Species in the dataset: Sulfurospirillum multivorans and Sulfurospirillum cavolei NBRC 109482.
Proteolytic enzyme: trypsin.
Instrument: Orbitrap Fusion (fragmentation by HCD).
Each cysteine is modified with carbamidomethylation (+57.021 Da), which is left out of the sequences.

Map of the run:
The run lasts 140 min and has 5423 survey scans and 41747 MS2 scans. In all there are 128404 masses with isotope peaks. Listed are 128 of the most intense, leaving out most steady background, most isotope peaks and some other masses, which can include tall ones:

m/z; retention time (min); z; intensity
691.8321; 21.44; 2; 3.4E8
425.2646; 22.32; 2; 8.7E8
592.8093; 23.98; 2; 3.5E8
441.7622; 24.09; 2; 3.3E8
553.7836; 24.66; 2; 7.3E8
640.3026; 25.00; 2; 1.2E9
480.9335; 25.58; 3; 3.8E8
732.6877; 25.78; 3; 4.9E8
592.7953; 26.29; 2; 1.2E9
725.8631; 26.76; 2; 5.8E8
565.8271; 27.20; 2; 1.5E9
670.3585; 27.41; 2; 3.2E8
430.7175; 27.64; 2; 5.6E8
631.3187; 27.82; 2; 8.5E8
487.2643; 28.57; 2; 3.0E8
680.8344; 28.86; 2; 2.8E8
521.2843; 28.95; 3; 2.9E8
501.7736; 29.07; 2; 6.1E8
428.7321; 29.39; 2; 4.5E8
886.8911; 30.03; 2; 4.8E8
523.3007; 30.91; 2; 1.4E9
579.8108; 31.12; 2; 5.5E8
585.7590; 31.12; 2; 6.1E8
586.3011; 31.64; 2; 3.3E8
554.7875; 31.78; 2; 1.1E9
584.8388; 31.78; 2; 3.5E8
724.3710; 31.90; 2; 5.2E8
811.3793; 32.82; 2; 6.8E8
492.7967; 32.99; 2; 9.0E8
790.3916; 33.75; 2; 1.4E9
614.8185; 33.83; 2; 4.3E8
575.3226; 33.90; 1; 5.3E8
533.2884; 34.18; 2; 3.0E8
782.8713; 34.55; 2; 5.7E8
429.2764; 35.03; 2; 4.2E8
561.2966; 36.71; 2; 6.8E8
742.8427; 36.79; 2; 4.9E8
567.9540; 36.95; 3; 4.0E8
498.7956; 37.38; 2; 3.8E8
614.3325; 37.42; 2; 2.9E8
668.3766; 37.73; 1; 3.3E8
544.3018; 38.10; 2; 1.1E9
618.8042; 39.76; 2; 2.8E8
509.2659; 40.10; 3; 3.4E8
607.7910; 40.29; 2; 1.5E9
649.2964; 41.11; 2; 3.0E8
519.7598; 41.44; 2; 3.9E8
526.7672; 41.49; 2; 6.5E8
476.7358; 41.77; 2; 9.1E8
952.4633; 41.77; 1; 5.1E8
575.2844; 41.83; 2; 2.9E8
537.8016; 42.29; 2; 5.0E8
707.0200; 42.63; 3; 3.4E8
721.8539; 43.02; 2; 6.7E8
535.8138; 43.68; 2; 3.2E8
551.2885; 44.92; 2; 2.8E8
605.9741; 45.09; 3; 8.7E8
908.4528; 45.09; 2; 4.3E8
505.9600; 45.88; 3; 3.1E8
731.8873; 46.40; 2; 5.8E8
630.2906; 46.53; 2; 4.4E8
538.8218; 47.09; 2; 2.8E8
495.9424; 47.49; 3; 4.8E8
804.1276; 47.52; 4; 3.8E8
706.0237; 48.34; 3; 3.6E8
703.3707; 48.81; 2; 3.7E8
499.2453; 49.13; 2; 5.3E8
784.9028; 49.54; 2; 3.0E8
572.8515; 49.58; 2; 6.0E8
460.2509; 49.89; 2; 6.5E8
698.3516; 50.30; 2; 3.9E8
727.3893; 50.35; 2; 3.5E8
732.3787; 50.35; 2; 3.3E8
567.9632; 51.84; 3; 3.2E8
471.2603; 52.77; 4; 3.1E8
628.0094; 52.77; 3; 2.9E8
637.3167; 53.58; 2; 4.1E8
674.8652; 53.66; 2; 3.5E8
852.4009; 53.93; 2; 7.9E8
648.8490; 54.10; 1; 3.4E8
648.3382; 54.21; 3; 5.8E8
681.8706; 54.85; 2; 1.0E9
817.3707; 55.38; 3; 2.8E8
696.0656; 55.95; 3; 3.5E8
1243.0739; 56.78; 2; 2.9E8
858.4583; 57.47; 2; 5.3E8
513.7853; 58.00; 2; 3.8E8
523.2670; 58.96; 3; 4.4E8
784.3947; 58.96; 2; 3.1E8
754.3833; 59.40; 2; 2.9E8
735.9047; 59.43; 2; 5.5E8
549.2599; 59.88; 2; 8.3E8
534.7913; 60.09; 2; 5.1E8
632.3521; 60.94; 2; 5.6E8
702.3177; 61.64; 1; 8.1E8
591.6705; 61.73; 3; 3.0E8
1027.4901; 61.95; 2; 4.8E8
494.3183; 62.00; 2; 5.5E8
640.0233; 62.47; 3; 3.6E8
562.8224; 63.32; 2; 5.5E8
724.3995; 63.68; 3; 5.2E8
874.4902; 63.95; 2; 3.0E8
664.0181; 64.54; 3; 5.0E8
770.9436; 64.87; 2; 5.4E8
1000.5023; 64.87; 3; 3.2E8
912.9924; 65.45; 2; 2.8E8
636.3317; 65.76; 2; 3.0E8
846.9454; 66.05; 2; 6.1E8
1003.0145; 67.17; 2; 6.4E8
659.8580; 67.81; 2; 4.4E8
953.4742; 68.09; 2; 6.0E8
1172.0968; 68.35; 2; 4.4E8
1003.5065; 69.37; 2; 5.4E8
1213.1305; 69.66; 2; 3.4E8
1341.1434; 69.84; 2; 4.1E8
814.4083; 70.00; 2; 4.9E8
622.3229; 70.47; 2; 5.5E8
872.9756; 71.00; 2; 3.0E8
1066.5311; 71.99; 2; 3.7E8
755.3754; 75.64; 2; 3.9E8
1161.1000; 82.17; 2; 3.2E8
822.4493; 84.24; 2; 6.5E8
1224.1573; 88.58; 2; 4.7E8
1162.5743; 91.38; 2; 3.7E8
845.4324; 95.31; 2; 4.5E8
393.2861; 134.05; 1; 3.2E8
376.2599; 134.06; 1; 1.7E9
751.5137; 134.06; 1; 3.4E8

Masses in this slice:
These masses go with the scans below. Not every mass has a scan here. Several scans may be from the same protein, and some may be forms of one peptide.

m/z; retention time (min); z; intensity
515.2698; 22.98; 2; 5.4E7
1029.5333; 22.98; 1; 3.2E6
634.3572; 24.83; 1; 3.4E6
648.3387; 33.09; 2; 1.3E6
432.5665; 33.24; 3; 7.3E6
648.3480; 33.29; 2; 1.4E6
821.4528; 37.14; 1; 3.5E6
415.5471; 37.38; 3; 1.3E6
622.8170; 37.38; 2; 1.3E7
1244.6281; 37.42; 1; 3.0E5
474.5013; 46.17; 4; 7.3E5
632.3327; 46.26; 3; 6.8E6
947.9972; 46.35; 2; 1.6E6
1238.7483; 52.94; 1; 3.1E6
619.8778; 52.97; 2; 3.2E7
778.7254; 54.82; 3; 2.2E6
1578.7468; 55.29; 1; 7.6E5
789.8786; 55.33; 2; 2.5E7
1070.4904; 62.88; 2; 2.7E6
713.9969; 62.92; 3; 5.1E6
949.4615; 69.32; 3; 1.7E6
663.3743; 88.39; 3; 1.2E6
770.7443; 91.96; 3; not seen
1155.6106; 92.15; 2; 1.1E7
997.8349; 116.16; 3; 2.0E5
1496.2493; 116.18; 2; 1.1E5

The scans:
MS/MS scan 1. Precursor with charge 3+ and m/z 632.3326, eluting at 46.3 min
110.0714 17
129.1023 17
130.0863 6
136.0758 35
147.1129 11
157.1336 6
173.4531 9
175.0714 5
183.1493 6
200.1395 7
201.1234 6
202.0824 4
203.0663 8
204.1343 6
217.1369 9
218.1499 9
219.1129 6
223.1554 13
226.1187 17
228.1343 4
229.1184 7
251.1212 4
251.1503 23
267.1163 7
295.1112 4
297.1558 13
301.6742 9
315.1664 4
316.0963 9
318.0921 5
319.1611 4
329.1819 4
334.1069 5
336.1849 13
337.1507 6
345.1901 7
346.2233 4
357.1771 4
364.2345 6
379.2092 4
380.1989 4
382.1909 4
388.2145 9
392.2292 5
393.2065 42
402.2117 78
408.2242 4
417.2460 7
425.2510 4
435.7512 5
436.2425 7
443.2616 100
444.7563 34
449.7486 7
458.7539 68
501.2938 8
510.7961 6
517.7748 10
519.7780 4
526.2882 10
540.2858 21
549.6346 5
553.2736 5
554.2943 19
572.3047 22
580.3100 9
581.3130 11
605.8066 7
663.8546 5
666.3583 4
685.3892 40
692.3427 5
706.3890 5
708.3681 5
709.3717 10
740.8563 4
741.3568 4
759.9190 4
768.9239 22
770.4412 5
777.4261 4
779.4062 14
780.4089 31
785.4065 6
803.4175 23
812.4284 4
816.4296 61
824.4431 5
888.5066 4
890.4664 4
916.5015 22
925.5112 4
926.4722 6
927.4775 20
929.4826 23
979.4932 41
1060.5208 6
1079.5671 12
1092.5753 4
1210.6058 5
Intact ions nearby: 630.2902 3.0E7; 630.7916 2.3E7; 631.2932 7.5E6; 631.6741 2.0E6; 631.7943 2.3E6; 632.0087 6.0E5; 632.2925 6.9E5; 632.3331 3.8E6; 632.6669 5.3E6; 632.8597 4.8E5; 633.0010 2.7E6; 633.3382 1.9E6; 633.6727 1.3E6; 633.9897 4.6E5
Annotated peaks:
110.07 immonium H
129.10 y1-H2O
130.09 y1-NH3
136.08 immonium Y
147.11 y1
200.14 y2-H2O
201.12 y2-NH3
202.08 internal SN
218.15 y2
223.16 a2
226.12 internal PQ
228.13 internal NL
251.15 b2
267.12 internal YM-CO
295.11 internal YM
297.16 internal PQA
301.67 b5^2+
315.17 internal SNL
329.18 y3-NH3
336.18 b6-H2O^2+
345.19 b6^2+
346.22 b3-H2O
364.23 b3
393.21 b7-H2O^2+
402.21 b7^2+
425.25 y4-H2O
443.26 y4
449.75 b8-H2O^2+
458.75 b8^2+
501.29 b4
540.29 b9^2+
554.29 y5-H2O
572.30 y5
605.81 b10^2+
685.39 y6
785.41 b7-H2O
803.42 b7
816.43 y7
888.51 a8
916.50 b8
979.49 y8
1079.57 b9
1092.58 y9
1210.61 b10
Rank 1: HIIHTSNLYMIEPQAK
Assignment confidence: confident, 99%
Could also be: none close
Protein: Acetylornithine aminotransferase (argD, A0AA86AKJ2)
Probable co-eluting peptide: IDQPLSNSIIKDHLDGK, charge 3, m/z 631.67; its peaks: y2 204.13, b2 229.12, y3 319.16, b3 357.18, y7 812.43, y8 925.51

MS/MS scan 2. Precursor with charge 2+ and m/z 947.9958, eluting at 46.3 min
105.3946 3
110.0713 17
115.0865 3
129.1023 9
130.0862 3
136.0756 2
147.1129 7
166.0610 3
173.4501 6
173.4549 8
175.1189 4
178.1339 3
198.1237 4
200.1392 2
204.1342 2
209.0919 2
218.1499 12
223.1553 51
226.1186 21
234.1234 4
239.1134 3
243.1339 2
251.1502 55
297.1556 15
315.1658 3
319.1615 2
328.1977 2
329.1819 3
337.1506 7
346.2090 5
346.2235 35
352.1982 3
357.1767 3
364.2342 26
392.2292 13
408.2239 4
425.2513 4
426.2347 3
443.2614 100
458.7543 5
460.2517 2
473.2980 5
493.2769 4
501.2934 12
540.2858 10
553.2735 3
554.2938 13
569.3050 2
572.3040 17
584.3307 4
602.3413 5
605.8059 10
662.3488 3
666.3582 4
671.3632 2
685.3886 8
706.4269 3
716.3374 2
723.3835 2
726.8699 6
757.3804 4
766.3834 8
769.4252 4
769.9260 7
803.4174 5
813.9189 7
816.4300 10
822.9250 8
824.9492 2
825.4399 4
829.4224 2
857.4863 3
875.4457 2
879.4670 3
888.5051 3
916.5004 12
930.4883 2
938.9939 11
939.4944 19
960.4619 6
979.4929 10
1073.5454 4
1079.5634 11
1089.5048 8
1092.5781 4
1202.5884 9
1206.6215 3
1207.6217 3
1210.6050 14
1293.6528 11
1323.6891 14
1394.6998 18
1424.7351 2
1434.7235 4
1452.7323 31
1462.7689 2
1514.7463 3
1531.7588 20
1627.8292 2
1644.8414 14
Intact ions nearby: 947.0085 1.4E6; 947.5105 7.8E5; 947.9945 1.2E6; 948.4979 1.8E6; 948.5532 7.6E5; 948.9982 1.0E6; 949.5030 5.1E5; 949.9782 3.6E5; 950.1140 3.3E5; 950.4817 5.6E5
Same neutral mass as scan 1, at another charge and at about the same time. Recurring here: scan 1's y1, y2, y4, y5, y6, y7, y8 and y9.
Annotated peaks:
110.07 immonium H
129.10 y1-H2O
130.09 y1-NH3
136.08 immonium Y
147.11 y1
198.12 internal PQ-CO
200.14 y2-H2O
218.15 y2
223.16 a2
226.12 internal PQ
239.11 internal HT
243.13 internal IE
251.15 b2
297.16 internal PQA
315.17 internal SNL
328.20 y3-H2O
329.18 y3-NH3
346.21 y3
346.22 b3-H2O
352.20 internal IHT
364.23 b3
425.25 y4-H2O
426.23 y4-NH3
443.26 y4
458.75 b8^2+
473.30 a4
501.29 b4
540.29 b9^2+
554.29 y5-H2O
572.30 y5
584.33 b5-H2O
602.34 b5
605.81 b10^2+
662.35 b11^2+
671.36 b6-H2O
685.39 y6
726.87 b12^2+
757.38 y13-H2O^2+
766.38 y13^2+
803.42 b7
813.92 y14-H2O^2+
816.43 y7
822.93 y14^2+
879.47 y15^2+
888.51 a8
916.50 b8
938.99 p-H2O^2+
939.49 p-H2O^2+ 13C
979.49 y8
1079.56 b9
1092.58 y9
1206.62 y10
1207.62 y10 13C
1210.61 b10
1293.65 y11
1323.69 b11
1394.70 y12
1424.74 a12
1434.72 b12-H2O
1452.73 b12
1531.76 y13
1627.83 y14-NH3
1644.84 y14
Rank 1: HIIHTSNLYMIEPQAK
Assignment confidence: confident, 99%
Could also be: none close
Protein: Acetylornithine aminotransferase (argD, A0AA86AKJ2)

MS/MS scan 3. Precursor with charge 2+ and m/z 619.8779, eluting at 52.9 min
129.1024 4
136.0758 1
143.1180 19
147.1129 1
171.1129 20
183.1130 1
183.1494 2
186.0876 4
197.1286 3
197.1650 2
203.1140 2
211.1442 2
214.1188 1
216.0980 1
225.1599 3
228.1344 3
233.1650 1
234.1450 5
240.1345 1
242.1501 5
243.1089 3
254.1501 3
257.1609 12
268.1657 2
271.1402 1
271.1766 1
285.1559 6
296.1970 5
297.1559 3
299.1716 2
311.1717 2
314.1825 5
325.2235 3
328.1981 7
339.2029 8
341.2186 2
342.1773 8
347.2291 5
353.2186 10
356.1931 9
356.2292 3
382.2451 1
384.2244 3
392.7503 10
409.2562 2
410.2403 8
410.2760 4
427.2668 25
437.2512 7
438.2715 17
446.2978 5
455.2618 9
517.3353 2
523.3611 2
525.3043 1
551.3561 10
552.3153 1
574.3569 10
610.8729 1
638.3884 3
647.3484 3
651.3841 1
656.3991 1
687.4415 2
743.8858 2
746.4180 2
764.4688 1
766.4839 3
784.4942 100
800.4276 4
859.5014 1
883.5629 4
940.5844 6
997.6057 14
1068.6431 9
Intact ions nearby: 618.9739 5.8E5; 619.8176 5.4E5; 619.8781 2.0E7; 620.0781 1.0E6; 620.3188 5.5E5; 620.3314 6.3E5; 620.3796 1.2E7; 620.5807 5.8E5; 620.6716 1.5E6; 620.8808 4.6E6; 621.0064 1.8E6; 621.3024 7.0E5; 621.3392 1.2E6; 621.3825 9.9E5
Annotated peaks:
129.10 y1-H2O
143.12 a2
147.11 y1
171.11 b2
183.15 internal PI-CO
186.09 internal AGG
197.13 internal VP
211.14 internal PI
214.12 internal GGV
228.13 internal GAV
234.15 y2
242.15 b3
254.15 internal GVP
268.17 internal PIG
271.18 a4
285.16 internal AGGV
299.17 b4
311.17 internal GGVP
328.20 a5
339.20 internal PIGA
341.22 internal IGAV
347.23 y3
356.19 b5
392.75 y8^2+
427.27 a6
437.25 b6-H2O
438.27 internal PIGAV
446.30 y4
455.26 b6
517.34 y5
551.36 internal PIGAVI
552.32 b7
574.36 y6
610.87 p-H2O^2+
687.44 y7
766.48 y8-H2O
784.49 y8
883.56 y9
940.58 y10
997.61 y11
1068.64 y12
Rank 1: GLAGGVPIGAVISK
Assignment confidence: confident, 99%
Could also be: none close
Protein: Acetylornithine aminotransferase (argD, A0AA86AKJ2)

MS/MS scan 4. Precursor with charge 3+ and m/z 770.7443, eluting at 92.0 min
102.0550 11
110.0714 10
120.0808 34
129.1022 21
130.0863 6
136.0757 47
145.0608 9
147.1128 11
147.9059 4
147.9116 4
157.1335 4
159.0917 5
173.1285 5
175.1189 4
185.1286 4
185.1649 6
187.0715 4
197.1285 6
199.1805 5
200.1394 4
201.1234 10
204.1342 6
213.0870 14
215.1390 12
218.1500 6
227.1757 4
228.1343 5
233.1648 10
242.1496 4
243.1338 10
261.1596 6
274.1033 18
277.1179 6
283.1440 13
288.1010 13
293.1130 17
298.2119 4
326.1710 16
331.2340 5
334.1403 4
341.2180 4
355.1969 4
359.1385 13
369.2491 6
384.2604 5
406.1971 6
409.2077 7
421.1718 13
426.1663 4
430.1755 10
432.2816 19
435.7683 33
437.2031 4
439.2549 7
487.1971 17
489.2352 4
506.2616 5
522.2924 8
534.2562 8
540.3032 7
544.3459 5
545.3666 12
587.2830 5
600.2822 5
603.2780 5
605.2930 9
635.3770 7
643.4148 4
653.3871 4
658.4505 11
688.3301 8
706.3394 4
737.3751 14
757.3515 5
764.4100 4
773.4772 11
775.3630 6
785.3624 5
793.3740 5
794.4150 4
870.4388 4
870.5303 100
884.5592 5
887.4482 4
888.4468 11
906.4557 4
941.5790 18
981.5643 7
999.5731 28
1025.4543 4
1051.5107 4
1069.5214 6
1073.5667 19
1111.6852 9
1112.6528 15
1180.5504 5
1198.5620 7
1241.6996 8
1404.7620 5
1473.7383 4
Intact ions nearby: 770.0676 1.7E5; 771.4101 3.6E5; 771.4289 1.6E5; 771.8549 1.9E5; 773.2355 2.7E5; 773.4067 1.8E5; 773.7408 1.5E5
Annotated peaks:
102.06 immonium E
120.08 immonium F
129.10 y1-H2O
130.09 y1-NH3
136.08 immonium Y
145.06 b2
147.11 y1
157.13 internal LA-CO
185.13 internal LA
187.07 internal GE
197.13 internal IT-H2O
199.18 internal II-CO
200.14 y2-H2O
201.12 y2-NH3
213.09 internal PD
215.14 internal IT
218.15 y2
227.18 internal II
233.16 internal FL-CO
243.13 internal EI
261.16 internal FL
274.10 b3
277.12 internal EF
293.11 internal YE
326.17 internal PDI
331.23 y3
334.14 internal GEF
406.20 internal LYE
421.17 b4
432.28 y4
435.77 y8^2+
439.25 internal PDII
506.26 a5
534.26 b5
540.30 internal PDIIT
545.37 y5
587.28 b6-H2O
605.29 b6
653.39 internal PDIITL
658.45 y6
688.33 b7-H2O
706.34 b7
773.48 y7
775.36 b8-H2O
793.37 b8
870.53 y8
888.45 b9-H2O
906.46 b9
981.56 y9-H2O
999.57 y9
1051.51 b10-H2O
1069.52 b10
1112.65 y10
1180.55 b11-H2O
1198.56 b11
1241.70 y11
1404.76 y12
Rank 1: SGEFLATSLYEIEPDIITLAK
Assignment confidence: confident, 99%
Could also be: none close
Protein: Acetylornithine aminotransferase (argD, A0AA86AKJ2)

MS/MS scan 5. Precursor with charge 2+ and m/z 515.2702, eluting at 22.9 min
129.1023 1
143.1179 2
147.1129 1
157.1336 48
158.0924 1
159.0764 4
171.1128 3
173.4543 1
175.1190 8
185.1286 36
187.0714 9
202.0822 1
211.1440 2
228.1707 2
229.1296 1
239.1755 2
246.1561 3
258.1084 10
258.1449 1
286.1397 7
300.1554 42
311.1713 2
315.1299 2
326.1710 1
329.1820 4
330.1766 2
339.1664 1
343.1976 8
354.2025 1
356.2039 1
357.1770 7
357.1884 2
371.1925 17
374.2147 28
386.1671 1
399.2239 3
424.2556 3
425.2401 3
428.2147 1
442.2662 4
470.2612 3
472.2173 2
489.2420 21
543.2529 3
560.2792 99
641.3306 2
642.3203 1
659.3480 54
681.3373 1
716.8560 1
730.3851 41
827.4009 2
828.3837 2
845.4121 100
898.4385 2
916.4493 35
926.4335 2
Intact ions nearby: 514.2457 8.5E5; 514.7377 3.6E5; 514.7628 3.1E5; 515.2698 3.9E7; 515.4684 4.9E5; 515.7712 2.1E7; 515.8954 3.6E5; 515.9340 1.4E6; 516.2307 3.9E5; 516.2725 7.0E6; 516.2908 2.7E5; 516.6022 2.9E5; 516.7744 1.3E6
Annotated peaks:
143.12 internal AV-CO
157.13 a2
158.09 y1-NH3
159.08 internal AD-CO
171.11 internal AV
175.12 y1
185.13 b2
187.07 internal AD
229.13 y2-NH3
246.16 y2
258.11 internal ADA
286.14 internal DAV
300.16 b3
315.13 internal ADQ
330.18 y6^2+
343.20 a4
356.20 y3-H2O
357.18 internal ADAV
357.19 y3-NH3
371.19 b4
374.21 y3
386.17 internal ADQA
442.27 a5
470.26 b5
472.22 y4-NH3
489.24 y4
543.25 y5-NH3
560.28 y5
641.33 y6-H2O
642.32 y6-NH3
659.35 y6
730.39 y7
827.40 y8-H2O
828.38 y8-NH3
845.41 y8
898.44 y9-H2O
916.45 y9
Rank 1: LADAVADQAR
Assignment confidence: confident, 99%
Could also be: none close
Protein: Acetylornithine aminotransferase (argD, A0AA86AKJ2)

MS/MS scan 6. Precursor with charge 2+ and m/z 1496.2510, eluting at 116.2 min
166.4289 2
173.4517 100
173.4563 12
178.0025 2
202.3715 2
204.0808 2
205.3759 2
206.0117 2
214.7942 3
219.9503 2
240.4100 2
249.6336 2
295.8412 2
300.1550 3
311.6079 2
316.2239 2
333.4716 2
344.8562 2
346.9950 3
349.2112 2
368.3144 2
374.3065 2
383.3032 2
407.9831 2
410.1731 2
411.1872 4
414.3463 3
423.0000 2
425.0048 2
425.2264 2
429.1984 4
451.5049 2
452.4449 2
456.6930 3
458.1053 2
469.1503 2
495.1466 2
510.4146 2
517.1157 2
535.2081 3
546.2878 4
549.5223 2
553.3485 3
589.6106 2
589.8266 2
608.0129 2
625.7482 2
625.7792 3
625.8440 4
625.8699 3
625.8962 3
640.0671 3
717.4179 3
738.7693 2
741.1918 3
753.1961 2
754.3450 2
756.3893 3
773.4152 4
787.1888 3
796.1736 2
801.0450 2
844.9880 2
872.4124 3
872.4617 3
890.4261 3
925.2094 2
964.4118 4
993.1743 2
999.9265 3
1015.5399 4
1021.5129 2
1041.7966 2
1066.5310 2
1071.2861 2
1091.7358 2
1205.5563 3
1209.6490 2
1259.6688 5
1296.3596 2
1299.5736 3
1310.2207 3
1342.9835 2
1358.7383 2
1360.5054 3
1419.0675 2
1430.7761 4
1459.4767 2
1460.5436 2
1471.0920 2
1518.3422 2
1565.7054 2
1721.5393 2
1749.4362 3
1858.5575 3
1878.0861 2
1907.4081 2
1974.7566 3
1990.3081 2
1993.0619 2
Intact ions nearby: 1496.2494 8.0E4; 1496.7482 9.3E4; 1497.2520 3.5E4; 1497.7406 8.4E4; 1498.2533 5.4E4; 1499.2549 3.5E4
Annotated peaks:
411.19 b4-H2O
429.20 b4
546.29 y6
756.39 y8-NH3
773.42 y8
872.41 b8-H2O
890.43 b8
1015.54 y10
1259.67 y12
1358.74 y13
Rank 1: EIADLYNAIDDETVAVMIELVQGEGGVK
Assignment confidence: probable, 90%
Could also be: none close
Protein: Acetylornithine aminotransferase (argD, A0AA86AKJ2)

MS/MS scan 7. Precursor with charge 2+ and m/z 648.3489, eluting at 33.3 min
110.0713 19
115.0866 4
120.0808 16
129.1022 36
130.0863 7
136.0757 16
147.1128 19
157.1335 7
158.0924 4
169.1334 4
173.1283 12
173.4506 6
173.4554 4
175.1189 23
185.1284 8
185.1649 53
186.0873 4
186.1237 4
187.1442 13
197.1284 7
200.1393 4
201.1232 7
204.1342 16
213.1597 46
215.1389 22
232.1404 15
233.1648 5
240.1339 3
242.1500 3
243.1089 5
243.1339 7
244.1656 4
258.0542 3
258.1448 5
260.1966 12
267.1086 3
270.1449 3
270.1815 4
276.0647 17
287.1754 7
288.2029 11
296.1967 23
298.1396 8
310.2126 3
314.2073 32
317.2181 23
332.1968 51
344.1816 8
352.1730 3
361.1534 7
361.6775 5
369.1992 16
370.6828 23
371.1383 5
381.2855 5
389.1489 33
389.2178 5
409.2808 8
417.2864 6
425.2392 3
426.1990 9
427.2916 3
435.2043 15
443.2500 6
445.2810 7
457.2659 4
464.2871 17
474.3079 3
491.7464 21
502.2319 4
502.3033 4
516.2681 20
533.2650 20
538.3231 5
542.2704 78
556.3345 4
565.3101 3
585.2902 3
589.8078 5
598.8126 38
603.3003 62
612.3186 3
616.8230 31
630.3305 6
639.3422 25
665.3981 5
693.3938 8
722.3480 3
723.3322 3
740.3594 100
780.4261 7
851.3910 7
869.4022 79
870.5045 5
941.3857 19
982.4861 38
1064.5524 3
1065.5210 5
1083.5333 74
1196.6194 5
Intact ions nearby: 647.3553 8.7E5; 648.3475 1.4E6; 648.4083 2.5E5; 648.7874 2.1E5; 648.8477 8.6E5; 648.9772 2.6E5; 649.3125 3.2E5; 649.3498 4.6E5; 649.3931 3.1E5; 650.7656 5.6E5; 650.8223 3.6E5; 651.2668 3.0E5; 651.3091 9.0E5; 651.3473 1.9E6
Annotated peaks:
110.07 immonium H
120.08 immonium F
158.09 y1-NH3
175.12 y1
185.16 a2
187.14 internal LT-CO
197.13 internal LT-H2O
213.16 b2
215.14 internal LT
232.14 y2
243.13 internal LE
267.11 internal EH
296.20 b3-H2O
314.21 b3
344.18 internal TLE
352.17 y3-NH3
361.68 y6-H2O^2+
369.20 y3
370.68 y6^2+
409.28 b4-H2O
426.20 y7-H2O^2+
427.29 b4
435.20 y7^2+
457.27 internal LTLE
491.75 y8^2+
516.27 y4
533.27 y9-H2O^2+
538.32 b5-H2O
542.27 y9^2+
556.33 b5
585.29 y5-H2O
589.81 y10-H2O^2+
598.81 y10^2+
603.30 y5
639.34 p-H2O^2+
665.40 a6
693.39 b6
722.35 y6-H2O
723.33 y6-NH3
740.36 y6
780.43 b7
851.39 y7-H2O
869.40 y7
982.49 y8
1064.55 b9
1065.52 y9-H2O
1083.53 y9
1196.62 y10
Rank 1: VLTLEHSFHGR
Assignment confidence: confident, 99%
Could also be: none close
Protein: Acetylornithine aminotransferase (argD, A0AA86AKJ2)

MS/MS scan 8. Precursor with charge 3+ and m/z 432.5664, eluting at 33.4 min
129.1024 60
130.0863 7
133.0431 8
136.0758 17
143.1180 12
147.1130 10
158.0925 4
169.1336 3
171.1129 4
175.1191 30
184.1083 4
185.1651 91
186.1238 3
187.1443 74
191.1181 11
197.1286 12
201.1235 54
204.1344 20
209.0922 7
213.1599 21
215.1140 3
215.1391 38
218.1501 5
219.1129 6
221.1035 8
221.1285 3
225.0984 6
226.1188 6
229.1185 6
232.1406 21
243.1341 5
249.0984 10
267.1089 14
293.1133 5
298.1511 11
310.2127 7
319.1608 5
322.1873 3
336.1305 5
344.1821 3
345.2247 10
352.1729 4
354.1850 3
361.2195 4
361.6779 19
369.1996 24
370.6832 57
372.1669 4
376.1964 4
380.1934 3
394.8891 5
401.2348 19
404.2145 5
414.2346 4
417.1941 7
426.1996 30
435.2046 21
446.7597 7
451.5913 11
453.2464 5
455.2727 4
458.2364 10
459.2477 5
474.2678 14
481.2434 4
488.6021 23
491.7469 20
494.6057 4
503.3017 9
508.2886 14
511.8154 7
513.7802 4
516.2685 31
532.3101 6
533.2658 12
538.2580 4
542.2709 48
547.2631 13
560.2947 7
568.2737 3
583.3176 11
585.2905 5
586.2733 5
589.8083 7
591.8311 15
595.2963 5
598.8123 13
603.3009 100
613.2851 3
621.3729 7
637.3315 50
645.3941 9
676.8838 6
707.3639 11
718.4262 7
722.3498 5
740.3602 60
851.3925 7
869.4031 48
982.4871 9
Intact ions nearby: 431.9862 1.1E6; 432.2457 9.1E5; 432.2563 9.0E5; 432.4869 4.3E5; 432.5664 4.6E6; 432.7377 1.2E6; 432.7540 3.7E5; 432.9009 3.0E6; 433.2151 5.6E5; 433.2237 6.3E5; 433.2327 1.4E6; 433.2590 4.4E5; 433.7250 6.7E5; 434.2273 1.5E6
The same neutral mass as scan 7, at another charge and at about the same time. Shared peaks include scan 7's y6, y6^2+, y7, y7^2+, y8, y8^2+, y9^2+ and y10^2+.
Annotated peaks:
158.09 y1-NH3
175.12 y1
185.17 a2
187.14 internal LT-CO
197.13 internal LT-H2O
213.16 b2
215.11 y2-NH3
215.14 internal LT
225.10 internal HS
232.14 y2
243.13 internal LE
249.10 internal EH-H2O
267.11 internal EH
344.18 internal TLE
352.17 y3-NH3
361.68 y6-H2O^2+
369.20 y3
370.68 y6^2+
372.17 internal HSF
380.19 internal LEH
426.20 y7-H2O^2+
435.20 y7^2+
481.24 internal TLEH
491.75 y8^2+
516.27 y4
533.27 y9-H2O^2+
542.27 y9^2+
585.29 y5-H2O
586.27 y5-NH3
589.81 y10-H2O^2+
598.81 y10^2+
603.30 y5
722.35 y6-H2O
740.36 y6
851.39 y7-H2O
869.40 y7
982.49 y8
Rank 1: VLTLEHSFHGR
Assignment confidence: confident, 99%
Could also be: none close
Protein: Acetylornithine aminotransferase (argD, A0AA86AKJ2)

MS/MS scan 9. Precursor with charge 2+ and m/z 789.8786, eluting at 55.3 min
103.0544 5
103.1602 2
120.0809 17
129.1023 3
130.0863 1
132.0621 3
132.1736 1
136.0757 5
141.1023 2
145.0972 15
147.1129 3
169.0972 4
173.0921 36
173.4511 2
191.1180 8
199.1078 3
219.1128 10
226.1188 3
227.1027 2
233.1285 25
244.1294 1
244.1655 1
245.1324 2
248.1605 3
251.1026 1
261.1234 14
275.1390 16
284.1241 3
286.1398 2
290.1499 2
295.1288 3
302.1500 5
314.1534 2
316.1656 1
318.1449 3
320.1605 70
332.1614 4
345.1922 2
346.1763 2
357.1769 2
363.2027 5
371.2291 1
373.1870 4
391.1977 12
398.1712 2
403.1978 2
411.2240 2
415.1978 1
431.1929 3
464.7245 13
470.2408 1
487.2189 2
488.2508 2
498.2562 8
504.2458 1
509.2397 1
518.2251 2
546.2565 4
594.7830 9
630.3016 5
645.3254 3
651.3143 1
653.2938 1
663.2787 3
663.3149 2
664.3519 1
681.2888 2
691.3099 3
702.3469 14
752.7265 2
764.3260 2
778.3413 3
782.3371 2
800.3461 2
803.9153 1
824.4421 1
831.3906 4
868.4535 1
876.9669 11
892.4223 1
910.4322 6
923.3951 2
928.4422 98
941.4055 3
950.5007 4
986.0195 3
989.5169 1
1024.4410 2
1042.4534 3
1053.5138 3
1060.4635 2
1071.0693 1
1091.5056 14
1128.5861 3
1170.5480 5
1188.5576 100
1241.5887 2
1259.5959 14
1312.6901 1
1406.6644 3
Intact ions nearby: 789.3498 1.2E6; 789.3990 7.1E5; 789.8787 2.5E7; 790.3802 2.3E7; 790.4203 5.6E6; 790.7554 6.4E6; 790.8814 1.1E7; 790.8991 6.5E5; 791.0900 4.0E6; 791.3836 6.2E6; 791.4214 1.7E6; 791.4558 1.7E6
Annotated peaks:
120.08 immonium F
129.10 y1-H2O
130.09 y1-NH3
136.08 immonium Y
141.10 internal AP-CO
145.10 a2
147.11 y1
169.10 internal AP
173.09 b2
191.12 internal AF-CO
199.11 internal PE-CO
219.11 internal AF
227.10 internal PE
233.13 internal PY-CO
248.16 y2
251.10 internal SY
261.12 internal PY
284.12 internal PEG
290.15 internal AFA
302.15 b3-H2O
316.17 internal FAP
320.16 b3
332.16 internal APY
363.20 a4
373.19 b4-H2O
391.20 b4
398.17 internal FSY
411.22 y3
431.19 internal PEGF
464.72 y8^2+
470.24 b5-H2O
487.22 internal PYPE
488.25 b5
498.26 y4
518.23 internal PEGFS
546.26 y9^2+
594.78 y10^2+
630.30 y11^2+
645.33 y5
651.31 b6
681.29 internal PEGFSY
691.31 internal PYPEGF
702.35 y6
831.39 y7
910.43 y8-H2O
928.44 y8
1091.51 y9
1170.55 y10-H2O
1188.56 y10
1241.59 y11-H2O
1259.60 y11
1406.66 y12
Rank 1: TAFAPYPEGFSYTK
Assignment confidence: confident, 99%
Could also be: none close
Protein: Acetylornithine aminotransferase (argD, A0AA86AKJ2)

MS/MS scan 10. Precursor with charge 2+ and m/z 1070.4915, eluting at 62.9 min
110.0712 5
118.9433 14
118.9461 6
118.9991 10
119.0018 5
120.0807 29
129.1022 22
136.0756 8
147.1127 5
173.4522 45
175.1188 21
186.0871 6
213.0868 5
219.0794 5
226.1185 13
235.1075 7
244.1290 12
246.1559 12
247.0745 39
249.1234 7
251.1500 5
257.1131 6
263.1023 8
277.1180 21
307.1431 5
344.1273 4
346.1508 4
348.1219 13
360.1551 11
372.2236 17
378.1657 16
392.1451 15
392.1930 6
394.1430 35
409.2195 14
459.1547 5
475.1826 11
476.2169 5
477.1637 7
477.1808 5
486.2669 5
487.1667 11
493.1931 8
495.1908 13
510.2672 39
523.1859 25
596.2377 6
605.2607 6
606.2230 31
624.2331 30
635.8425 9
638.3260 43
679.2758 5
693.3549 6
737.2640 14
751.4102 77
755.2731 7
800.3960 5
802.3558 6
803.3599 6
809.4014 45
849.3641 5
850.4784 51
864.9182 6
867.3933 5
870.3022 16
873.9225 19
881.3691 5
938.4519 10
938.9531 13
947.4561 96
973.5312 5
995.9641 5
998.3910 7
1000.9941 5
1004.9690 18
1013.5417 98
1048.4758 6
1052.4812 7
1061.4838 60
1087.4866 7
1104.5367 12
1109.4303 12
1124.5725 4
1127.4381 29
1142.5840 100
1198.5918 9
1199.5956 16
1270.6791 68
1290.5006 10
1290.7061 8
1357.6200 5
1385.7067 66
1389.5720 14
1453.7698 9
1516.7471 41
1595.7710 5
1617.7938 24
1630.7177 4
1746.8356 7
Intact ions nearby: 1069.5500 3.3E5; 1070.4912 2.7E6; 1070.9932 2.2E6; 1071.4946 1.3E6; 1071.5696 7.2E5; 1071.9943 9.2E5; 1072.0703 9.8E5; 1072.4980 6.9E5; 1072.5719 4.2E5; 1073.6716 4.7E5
Annotated peaks:
120.08 immonium F
136.08 immonium Y
175.12 y1
219.08 a2
235.11 internal YA
244.13 internal DK
246.16 y2
247.07 b2
249.12 internal FE-CO
263.10 internal DF
277.12 internal FE
348.12 internal TMD
360.16 internal FET-H2O
378.17 internal FET
392.15 internal DFE
392.19 y3-NH3
394.14 b3
409.22 y3
476.22 internal TMDK
477.16 internal ETMD
493.19 internal DFET
495.19 a4
510.27 y4
523.19 b4
596.24 a5
606.22 b5-H2O
624.23 b5
635.84 y10^2+
638.33 y5
693.35 y11^2+
737.26 b6-H2O
751.41 y6
755.27 b6
800.40 y13-H2O^2+
809.40 y13^2+
850.48 y7
864.92 y14-H2O^2+
870.30 b7
873.92 y14^2+
938.45 y15-H2O^2+
938.95 y15-H2O^2+ 13C
947.46 y15^2+
995.96 y16-H2O^2+
998.39 b8
1004.97 y16^2+
1013.54 y8
1061.48 p-H2O^2+
1109.43 b9-H2O
1124.57 y9-H2O
1127.44 b9
1142.58 y9
1270.68 y10
1290.50 b10
1385.71 y11
1389.57 b11
1516.75 y12
1617.79 y13
1630.72 b13
1746.84 y14
Rank 1: MDFETMDKEYVLQTYAR
Assignment confidence: confident, 99%
Could also be: none close
Protein: Acetylornithine aminotransferase (argD, A0AA86AKJ2)

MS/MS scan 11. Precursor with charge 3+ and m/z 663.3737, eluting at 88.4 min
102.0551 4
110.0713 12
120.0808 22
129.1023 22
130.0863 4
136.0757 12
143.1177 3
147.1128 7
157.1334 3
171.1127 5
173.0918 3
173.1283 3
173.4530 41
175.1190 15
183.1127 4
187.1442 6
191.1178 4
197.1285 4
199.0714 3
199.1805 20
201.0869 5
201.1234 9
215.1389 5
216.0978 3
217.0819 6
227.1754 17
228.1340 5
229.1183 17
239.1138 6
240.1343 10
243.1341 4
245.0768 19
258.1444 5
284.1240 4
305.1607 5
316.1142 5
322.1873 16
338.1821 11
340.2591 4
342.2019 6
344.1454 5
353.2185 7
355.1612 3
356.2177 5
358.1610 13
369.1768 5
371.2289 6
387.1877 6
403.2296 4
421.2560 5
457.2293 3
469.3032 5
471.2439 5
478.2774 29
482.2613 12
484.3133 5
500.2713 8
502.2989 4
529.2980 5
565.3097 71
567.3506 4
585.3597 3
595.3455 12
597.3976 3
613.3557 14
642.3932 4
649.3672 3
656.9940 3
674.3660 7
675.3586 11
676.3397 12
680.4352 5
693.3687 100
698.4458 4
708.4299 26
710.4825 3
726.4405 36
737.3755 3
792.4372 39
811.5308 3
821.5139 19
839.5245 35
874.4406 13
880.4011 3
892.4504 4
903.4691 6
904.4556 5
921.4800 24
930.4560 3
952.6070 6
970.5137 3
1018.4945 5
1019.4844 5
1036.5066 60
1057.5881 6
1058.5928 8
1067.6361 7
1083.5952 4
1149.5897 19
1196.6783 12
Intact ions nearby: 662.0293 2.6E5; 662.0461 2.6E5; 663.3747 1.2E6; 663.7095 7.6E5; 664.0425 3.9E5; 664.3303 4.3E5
Annotated peaks:
102.06 a1
120.08 immonium F
175.12 y1
199.18 internal IL-CO
201.12 internal ID-CO
215.14 internal EI-CO
216.10 internal QS
217.08 internal DE-CO
227.18 internal IL
228.13 internal VQ
229.12 internal ID
240.13 b2-H2O
243.13 internal EI
245.08 internal DE
258.14 b2
305.16 y2-NH3
322.19 y2
338.18 y6-H2O^2+
340.26 internal ILL
342.20 internal IID
344.15 internal DEV
353.22 internal KEI-H2O
356.22 internal EIL
358.16 internal IDE
369.18 b3-H2O
371.23 internal KEI
387.19 b3
421.26 y3
457.23 internal IDEV
469.30 internal EILL
471.24 internal IIDE
478.28 y4
482.26 b4-H2O
484.31 internal KEIL
500.27 b4
565.31 y5
585.36 a5
595.35 b5-H2O
613.36 b5
675.36 y6-H2O
676.34 y6-NH3
693.37 y6
698.45 a6
708.43 b6-H2O
726.44 b6
792.44 y7
811.53 a7
821.51 b7-H2O
839.52 b7
903.47 y8-H2O
904.46 y8-NH3
921.48 y8
952.61 b8
1018.49 y9-H2O
1019.48 y9-NH3
1036.51 y9
1067.64 b9
1149.59 y10
1196.68 b10
Rank 1: EKEILLIIDEVQSGVFR
Assignment confidence: confident, 99%
Could also be: none close
Protein: Acetylornithine aminotransferase (argD, A0AA86AKJ2)

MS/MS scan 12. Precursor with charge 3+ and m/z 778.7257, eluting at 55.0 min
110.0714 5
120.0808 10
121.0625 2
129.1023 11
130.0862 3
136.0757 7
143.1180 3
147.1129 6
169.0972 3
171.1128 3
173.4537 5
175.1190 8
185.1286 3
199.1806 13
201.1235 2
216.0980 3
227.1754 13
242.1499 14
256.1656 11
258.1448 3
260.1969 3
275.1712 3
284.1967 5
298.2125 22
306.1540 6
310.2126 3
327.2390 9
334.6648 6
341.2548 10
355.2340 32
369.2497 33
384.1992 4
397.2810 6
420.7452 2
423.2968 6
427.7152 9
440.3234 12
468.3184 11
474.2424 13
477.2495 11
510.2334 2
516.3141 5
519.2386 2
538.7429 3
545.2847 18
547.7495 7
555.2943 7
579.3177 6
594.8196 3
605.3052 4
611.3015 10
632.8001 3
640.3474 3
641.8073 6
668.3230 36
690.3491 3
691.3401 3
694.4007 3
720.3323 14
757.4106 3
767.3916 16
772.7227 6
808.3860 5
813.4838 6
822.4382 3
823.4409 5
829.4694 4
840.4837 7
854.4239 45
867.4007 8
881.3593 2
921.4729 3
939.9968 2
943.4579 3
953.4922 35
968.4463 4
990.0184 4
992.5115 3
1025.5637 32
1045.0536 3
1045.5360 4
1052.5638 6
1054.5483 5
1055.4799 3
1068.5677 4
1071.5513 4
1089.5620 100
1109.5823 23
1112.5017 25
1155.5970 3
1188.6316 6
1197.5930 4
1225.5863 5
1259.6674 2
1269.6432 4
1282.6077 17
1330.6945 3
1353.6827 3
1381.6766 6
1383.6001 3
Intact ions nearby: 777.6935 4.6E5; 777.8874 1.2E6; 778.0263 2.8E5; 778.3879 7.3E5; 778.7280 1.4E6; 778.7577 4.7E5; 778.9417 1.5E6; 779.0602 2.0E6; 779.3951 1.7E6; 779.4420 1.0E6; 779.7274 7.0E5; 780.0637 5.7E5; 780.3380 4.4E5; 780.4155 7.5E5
Annotated peaks:
110.07 immonium H
120.08 immonium F
136.08 immonium Y
143.12 internal GI-CO
171.11 internal GI
175.12 y1
256.17 internal GVV
258.14 internal SGI
306.15 y5^2+
334.66 y6^2+
384.20 y7^2+
427.72 y8^2+
474.24 y4
477.25 y9^2+
519.24 b9-H2O^2+
547.75 b10-H2O^2+
555.29 y11^2+
605.31 b5
611.30 y5
632.80 b12-H2O^2+
640.35 y13^2+
641.81 b12^2+
668.32 y6
691.34 b13^2+
720.33 b6
767.39 y7
772.72 p-H2O^3+
854.42 y8
867.40 b7
953.49 y9
968.45 b8
1052.56 y10
1055.48 b9
1109.58 y11
1112.50 b10
1197.59 a11
1225.59 b11
1282.61 b12
1353.68 a13
1381.68 b13
Rank 1: GRDYIDFTSGIGVVSVGHGNQR
Assignment confidence: confident, 99%
Could also be: none close
Protein: Acetylornithine aminotransferase (argD, A0AA86AKJ2)
Probable co-eluting peptide: LLAAVPAINDM[+15.9949]ATIK, charge 2, m/z 778.94; its peaks: y1 147.11, b2 227.18, y2 260.20, b3 298.21, b4 369.25, b5 468.32, y5 579.32, y7 808.39, y8 921.47, y9 992.51, y10 1089.56, y11 1188.63, y12 1259.67

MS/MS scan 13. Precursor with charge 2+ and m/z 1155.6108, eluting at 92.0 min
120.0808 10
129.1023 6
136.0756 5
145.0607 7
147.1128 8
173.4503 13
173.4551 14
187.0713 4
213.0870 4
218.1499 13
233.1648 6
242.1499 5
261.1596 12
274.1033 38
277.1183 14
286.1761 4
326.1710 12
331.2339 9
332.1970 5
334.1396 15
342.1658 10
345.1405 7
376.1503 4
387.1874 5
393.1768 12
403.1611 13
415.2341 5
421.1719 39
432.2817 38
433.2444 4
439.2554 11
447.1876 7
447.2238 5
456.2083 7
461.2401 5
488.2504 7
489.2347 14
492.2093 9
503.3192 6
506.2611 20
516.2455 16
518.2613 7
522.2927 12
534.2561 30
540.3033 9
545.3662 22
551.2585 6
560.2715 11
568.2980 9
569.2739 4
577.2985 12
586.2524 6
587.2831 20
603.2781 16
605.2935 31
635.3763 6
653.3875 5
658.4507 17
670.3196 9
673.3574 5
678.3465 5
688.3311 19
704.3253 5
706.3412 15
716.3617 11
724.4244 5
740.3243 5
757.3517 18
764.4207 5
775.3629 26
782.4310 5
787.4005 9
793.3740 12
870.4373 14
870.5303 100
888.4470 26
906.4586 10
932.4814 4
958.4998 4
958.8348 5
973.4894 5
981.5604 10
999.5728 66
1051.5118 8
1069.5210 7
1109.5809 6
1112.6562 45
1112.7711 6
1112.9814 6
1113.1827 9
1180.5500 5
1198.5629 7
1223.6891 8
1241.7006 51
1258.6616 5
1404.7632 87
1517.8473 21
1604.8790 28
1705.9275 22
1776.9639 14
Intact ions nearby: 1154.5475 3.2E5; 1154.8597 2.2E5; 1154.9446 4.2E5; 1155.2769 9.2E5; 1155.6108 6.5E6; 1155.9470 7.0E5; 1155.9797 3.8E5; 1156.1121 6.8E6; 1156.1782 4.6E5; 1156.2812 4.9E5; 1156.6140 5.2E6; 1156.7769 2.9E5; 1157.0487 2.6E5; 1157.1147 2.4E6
Same neutral mass as scan 4, at another charge and at about the same time. The peaks in common include that scan's y4, y5, y6, y8, y9, y10, y11 and y12.
Annotated peaks:
120.08 immonium F
129.10 y1-H2O
136.08 immonium Y
145.06 b2
147.11 y1
187.07 internal GE
213.09 internal PD
218.15 y2
233.16 internal FL-CO
261.16 internal FL
274.10 b3
277.12 internal EF
286.18 internal LAT
326.17 internal PDI
331.23 y3
332.20 internal FLA
334.14 internal GEF
393.18 a4
403.16 b4-H2O
421.17 b4
432.28 y4
433.24 internal FLAT
439.26 internal PDII
447.22 internal GEFL
461.24 internal EFLA
506.26 a5
516.25 b5-H2O
534.26 b5
540.30 internal PDIIT
545.37 y5
577.30 a6
587.28 b6-H2O
605.29 b6
653.39 internal PDIITL
658.45 y6
678.35 a7
688.33 b7-H2O
706.34 b7
775.36 b8-H2O
793.37 b8
870.53 y8
888.45 b9-H2O
906.46 b9
981.56 y9-H2O
999.57 y9
1051.51 b10-H2O
1069.52 b10
1112.66 y10
1180.55 b11-H2O
1198.56 b11
1223.69 y11-H2O
1241.70 y11
1404.76 y12
1517.85 y13
1604.88 y14
1705.93 y15
1776.96 y16
Rank 1: SGEFLATSLYEIEPDIITLAK
Assignment confidence: confident, 99%
Could also be: none close
Protein: Acetylornithine aminotransferase (argD, A0AA86AKJ2)

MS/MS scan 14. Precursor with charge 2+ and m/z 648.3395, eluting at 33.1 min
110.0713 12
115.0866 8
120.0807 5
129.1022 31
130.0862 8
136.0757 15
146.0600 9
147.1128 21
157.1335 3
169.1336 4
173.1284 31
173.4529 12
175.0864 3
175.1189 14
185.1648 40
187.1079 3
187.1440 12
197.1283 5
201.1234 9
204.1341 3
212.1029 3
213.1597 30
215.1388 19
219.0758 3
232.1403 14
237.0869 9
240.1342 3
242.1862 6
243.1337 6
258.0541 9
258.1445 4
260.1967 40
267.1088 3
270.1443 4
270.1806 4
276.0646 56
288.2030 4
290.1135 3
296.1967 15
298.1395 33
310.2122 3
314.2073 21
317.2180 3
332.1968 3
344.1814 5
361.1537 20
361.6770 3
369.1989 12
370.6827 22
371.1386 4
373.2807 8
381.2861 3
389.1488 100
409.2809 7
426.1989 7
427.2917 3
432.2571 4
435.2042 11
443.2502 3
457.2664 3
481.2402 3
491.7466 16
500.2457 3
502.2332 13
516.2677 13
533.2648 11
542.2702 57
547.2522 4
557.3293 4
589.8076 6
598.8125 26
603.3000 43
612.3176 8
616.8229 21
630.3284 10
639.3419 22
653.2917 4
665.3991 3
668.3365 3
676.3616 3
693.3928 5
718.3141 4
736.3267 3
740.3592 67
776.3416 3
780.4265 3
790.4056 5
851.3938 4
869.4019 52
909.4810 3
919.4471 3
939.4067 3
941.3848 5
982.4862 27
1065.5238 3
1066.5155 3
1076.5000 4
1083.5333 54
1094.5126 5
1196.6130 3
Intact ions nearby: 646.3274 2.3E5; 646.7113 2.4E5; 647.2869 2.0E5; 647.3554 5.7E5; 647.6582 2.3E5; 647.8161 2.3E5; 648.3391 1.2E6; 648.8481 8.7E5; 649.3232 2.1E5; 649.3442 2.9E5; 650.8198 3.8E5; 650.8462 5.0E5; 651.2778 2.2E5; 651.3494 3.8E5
The same neutral mass as scan 8, in a different charge state and at about the same time. Shared peaks include that scan's y6, y6^2+, y7, y7^2+, y8, y8^2+, y9^2+ and y10^2+.
Annotated peaks:
110.07 immonium H
120.08 immonium F
175.12 y1
185.16 a2
187.14 internal LT-CO
197.13 internal LT-H2O
213.16 b2
215.14 internal LT
232.14 y2
243.13 internal LE
267.11 internal EH
296.20 b3-H2O
314.21 b3
344.18 internal TLE
361.68 y6-H2O^2+
369.20 y3
370.68 y6^2+
409.28 b4-H2O
426.20 y7-H2O^2+
427.29 b4
435.20 y7^2+
457.27 internal LTLE
481.24 internal TLEH
491.75 y8^2+
516.27 y4
533.26 y9-H2O^2+
542.27 y9^2+
589.81 y10-H2O^2+
598.81 y10^2+
603.30 y5
639.34 p-H2O^2+
665.40 a6
693.39 b6
740.36 y6
780.43 b7
851.39 y7-H2O
869.40 y7
909.48 b8-H2O
982.49 y8
1065.52 y9-H2O
1066.52 y9-NH3
1083.53 y9
1196.61 y10
Rank 1: VLTLEHSFHGR
Assignment confidence: probable, 90%
Could also be: none close
Protein: Acetylornithine aminotransferase (argD, A0AA86AKJ2)

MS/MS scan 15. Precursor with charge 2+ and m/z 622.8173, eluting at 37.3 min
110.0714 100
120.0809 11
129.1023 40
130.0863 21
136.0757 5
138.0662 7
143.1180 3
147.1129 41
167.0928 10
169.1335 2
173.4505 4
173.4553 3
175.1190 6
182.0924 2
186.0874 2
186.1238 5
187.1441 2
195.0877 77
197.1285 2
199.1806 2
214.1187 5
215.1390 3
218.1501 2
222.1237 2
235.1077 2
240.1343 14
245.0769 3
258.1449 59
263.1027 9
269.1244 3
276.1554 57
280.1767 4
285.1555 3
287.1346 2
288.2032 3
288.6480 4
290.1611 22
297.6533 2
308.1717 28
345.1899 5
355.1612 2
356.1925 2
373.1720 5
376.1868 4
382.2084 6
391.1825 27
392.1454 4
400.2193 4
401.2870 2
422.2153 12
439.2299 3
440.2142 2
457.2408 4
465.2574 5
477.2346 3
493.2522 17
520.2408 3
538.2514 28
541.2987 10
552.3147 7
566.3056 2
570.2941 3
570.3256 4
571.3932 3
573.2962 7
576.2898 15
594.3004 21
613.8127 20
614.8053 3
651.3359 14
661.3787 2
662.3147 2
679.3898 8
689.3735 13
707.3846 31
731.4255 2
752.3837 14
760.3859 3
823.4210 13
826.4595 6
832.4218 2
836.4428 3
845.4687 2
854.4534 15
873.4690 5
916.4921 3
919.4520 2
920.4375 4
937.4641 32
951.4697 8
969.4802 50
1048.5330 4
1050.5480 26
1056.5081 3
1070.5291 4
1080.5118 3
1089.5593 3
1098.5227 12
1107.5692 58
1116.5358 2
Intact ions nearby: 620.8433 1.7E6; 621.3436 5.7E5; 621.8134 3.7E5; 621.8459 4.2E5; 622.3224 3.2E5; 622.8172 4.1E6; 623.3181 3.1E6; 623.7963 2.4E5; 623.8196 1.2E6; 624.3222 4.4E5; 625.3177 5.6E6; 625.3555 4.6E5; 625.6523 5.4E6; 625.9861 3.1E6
Annotated peaks:
110.07 immonium H
120.08 immonium F
129.10 y1-H2O
130.09 y1-NH3
147.11 y1
167.09 a2
186.09 internal NA
187.14 internal TL-CO
195.09 b2
197.13 internal TL-H2O
215.14 internal TL
235.11 internal FD-CO
245.08 internal DE
258.14 y2-H2O
263.10 internal FD
269.12 internal NAT-H2O
276.16 y2
280.18 a3
285.16 internal GIN
287.13 internal NAT
288.65 b6-H2O^2+
290.16 b3-H2O
297.65 b6^2+
308.17 b3
345.19 b7-H2O^2+
356.19 internal GINA
373.17 y3-H2O
376.19 internal LFD
391.18 y3
392.15 internal FDE
400.22 internal INAT
422.22 b4
465.26 a5
477.23 internal TLFD
493.25 b5
520.24 y4-H2O
538.25 y4
566.31 a6
576.29 b6-H2O
594.30 b6
613.81 p-H2O^2+
651.34 y5
679.39 a7
689.37 b7-H2O
707.38 b7
752.38 y6
823.42 y7
826.46 a8
836.44 b8-H2O
854.45 b8
919.45 y8-H2O
920.44 y8-NH3
937.46 y8
951.47 b9-H2O
969.48 b9
1050.55 y9
1070.53 a10
1080.51 b10-H2O
1089.56 y10-H2O
1098.52 b10
1107.57 y10
Rank 1: HGINATLFDEK
Assignment confidence: confident, 99%
Could also be: none close
Protein: Acetylornithine aminotransferase (argD, A0AA86AKJ2)

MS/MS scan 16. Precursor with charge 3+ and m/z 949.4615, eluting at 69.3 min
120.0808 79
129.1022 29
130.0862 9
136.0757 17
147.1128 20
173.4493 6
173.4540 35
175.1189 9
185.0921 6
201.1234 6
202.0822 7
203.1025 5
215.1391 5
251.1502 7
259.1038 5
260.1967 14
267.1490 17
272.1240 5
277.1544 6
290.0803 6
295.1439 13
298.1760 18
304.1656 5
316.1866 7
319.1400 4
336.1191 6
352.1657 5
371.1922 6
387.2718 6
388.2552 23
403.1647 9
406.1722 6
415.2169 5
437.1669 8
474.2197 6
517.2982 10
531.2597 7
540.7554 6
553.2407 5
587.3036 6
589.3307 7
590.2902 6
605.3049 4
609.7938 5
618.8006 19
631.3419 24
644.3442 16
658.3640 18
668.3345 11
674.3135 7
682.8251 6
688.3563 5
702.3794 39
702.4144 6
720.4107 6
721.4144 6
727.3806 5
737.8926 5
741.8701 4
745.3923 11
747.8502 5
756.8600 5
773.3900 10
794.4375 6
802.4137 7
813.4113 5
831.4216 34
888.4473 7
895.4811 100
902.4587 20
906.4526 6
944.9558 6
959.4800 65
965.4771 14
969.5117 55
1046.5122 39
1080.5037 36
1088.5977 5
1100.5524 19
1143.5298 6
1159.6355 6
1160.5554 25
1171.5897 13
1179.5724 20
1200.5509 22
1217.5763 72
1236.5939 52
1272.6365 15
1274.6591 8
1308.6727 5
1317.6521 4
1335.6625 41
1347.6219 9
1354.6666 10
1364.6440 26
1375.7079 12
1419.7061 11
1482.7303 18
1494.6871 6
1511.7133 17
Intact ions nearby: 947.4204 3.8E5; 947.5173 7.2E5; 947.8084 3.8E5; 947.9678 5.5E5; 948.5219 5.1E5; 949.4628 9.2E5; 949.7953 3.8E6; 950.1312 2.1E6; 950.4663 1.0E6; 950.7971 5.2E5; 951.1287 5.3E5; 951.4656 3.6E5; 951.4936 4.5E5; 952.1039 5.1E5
Annotated peaks:
120.08 immonium F
129.10 y1-H2O
130.09 y1-NH3
136.08 immonium Y
147.11 y1
202.08 internal NS
215.14 internal LT
259.10 internal GNS
260.20 y2
267.15 internal FF-CO
272.12 internal DVG
290.08 internal CE
295.14 internal FF
304.17 internal GVF
319.14 internal FGN
336.12 internal GYD
352.17 internal FFG
371.19 internal DVGV
388.26 y4
403.16 internal ICE
406.17 internal FGNS
437.17 internal TGYD
517.30 y5
531.26 b4
540.76 b9^2+
590.29 b10^2+
609.79 b11-H2O^2+
618.80 b11^2+
631.34 y6
644.34 b5
668.33 b12^2+
674.31 y14-NH3^2+
682.83 y14^2+
702.38 y7
727.38 b6-H2O
741.87 b13^2+
745.39 b6
747.85 y15-NH3^2+
802.41 b7
813.41 y8-H2O
831.42 y8
902.46 y9
959.48 y10
965.48 b8
1046.51 y11
1080.50 b9
1143.53 y12-NH3
1160.56 y12
1179.57 b10
1200.55 y13-NH3
1217.58 y13
1236.59 b11
1317.65 b12-H2O
1335.66 b12
1347.62 y14-NH3
1364.64 y14
1482.73 b13
1494.69 y15-NH3
1511.71 y15
Rank 1: KICELTGYDVGVFFGNSGAEANEGAIK
Assignment confidence: confident, 99%
Could also be: none close
Protein: Acetylornithine aminotransferase (argD, A0AA86AKJ2)

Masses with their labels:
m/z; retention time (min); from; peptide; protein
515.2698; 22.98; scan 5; LADAVADQAR; argD
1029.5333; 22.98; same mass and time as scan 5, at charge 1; LADAVADQAR; argD
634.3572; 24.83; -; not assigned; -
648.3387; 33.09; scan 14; VLTLEHSFHGR; argD
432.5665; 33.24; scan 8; VLTLEHSFHGR; argD
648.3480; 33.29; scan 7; VLTLEHSFHGR; argD
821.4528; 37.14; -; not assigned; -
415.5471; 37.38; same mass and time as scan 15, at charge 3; HGINATLFDEK; argD
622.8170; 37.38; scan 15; HGINATLFDEK; argD
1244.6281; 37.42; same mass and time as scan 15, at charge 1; HGINATLFDEK; argD
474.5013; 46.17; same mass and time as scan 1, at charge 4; HIIHTSNLYMIEPQAK; argD
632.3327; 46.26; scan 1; HIIHTSNLYMIEPQAK; argD
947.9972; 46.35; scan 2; HIIHTSNLYMIEPQAK; argD
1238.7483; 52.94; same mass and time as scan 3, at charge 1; GLAGGVPIGAVISK; argD
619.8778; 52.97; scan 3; GLAGGVPIGAVISK; argD
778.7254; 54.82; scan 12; GRDYIDFTSGIGVVSVGHGNQR; argD
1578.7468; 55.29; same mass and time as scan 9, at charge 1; TAFAPYPEGFSYTK; argD
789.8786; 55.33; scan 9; TAFAPYPEGFSYTK; argD
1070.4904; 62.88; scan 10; MDFETMDKEYVLQTYAR; argD
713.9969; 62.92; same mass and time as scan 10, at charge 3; MDFETMDKEYVLQTYAR; argD
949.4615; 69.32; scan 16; KICELTGYDVGVFFGNSGAEANEGAIK; argD
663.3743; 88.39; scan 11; EKEILLIIDEVQSGVFR; argD
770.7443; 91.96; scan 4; SGEFLATSLYEIEPDIITLAK; argD
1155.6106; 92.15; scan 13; SGEFLATSLYEIEPDIITLAK; argD
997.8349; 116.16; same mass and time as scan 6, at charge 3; EIADLYNAIDDETVAVMIELVQGEGGVK; argD
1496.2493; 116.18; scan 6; EIADLYNAIDDETVAVMIELVQGEGGVK; argD

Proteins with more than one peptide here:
- Scans 1, 2, 3, 4, 5, 6, 7, 8, 9, 10, 11, 12, 13, 14, 15 and 16: 12 peptides of Acetylornithine aminotransferase (argD, A0AA86AKJ2). These scans cover residues 1-17, 24-82, 86-112, 129-139, 155-196 and 212-263 of its 395 residues.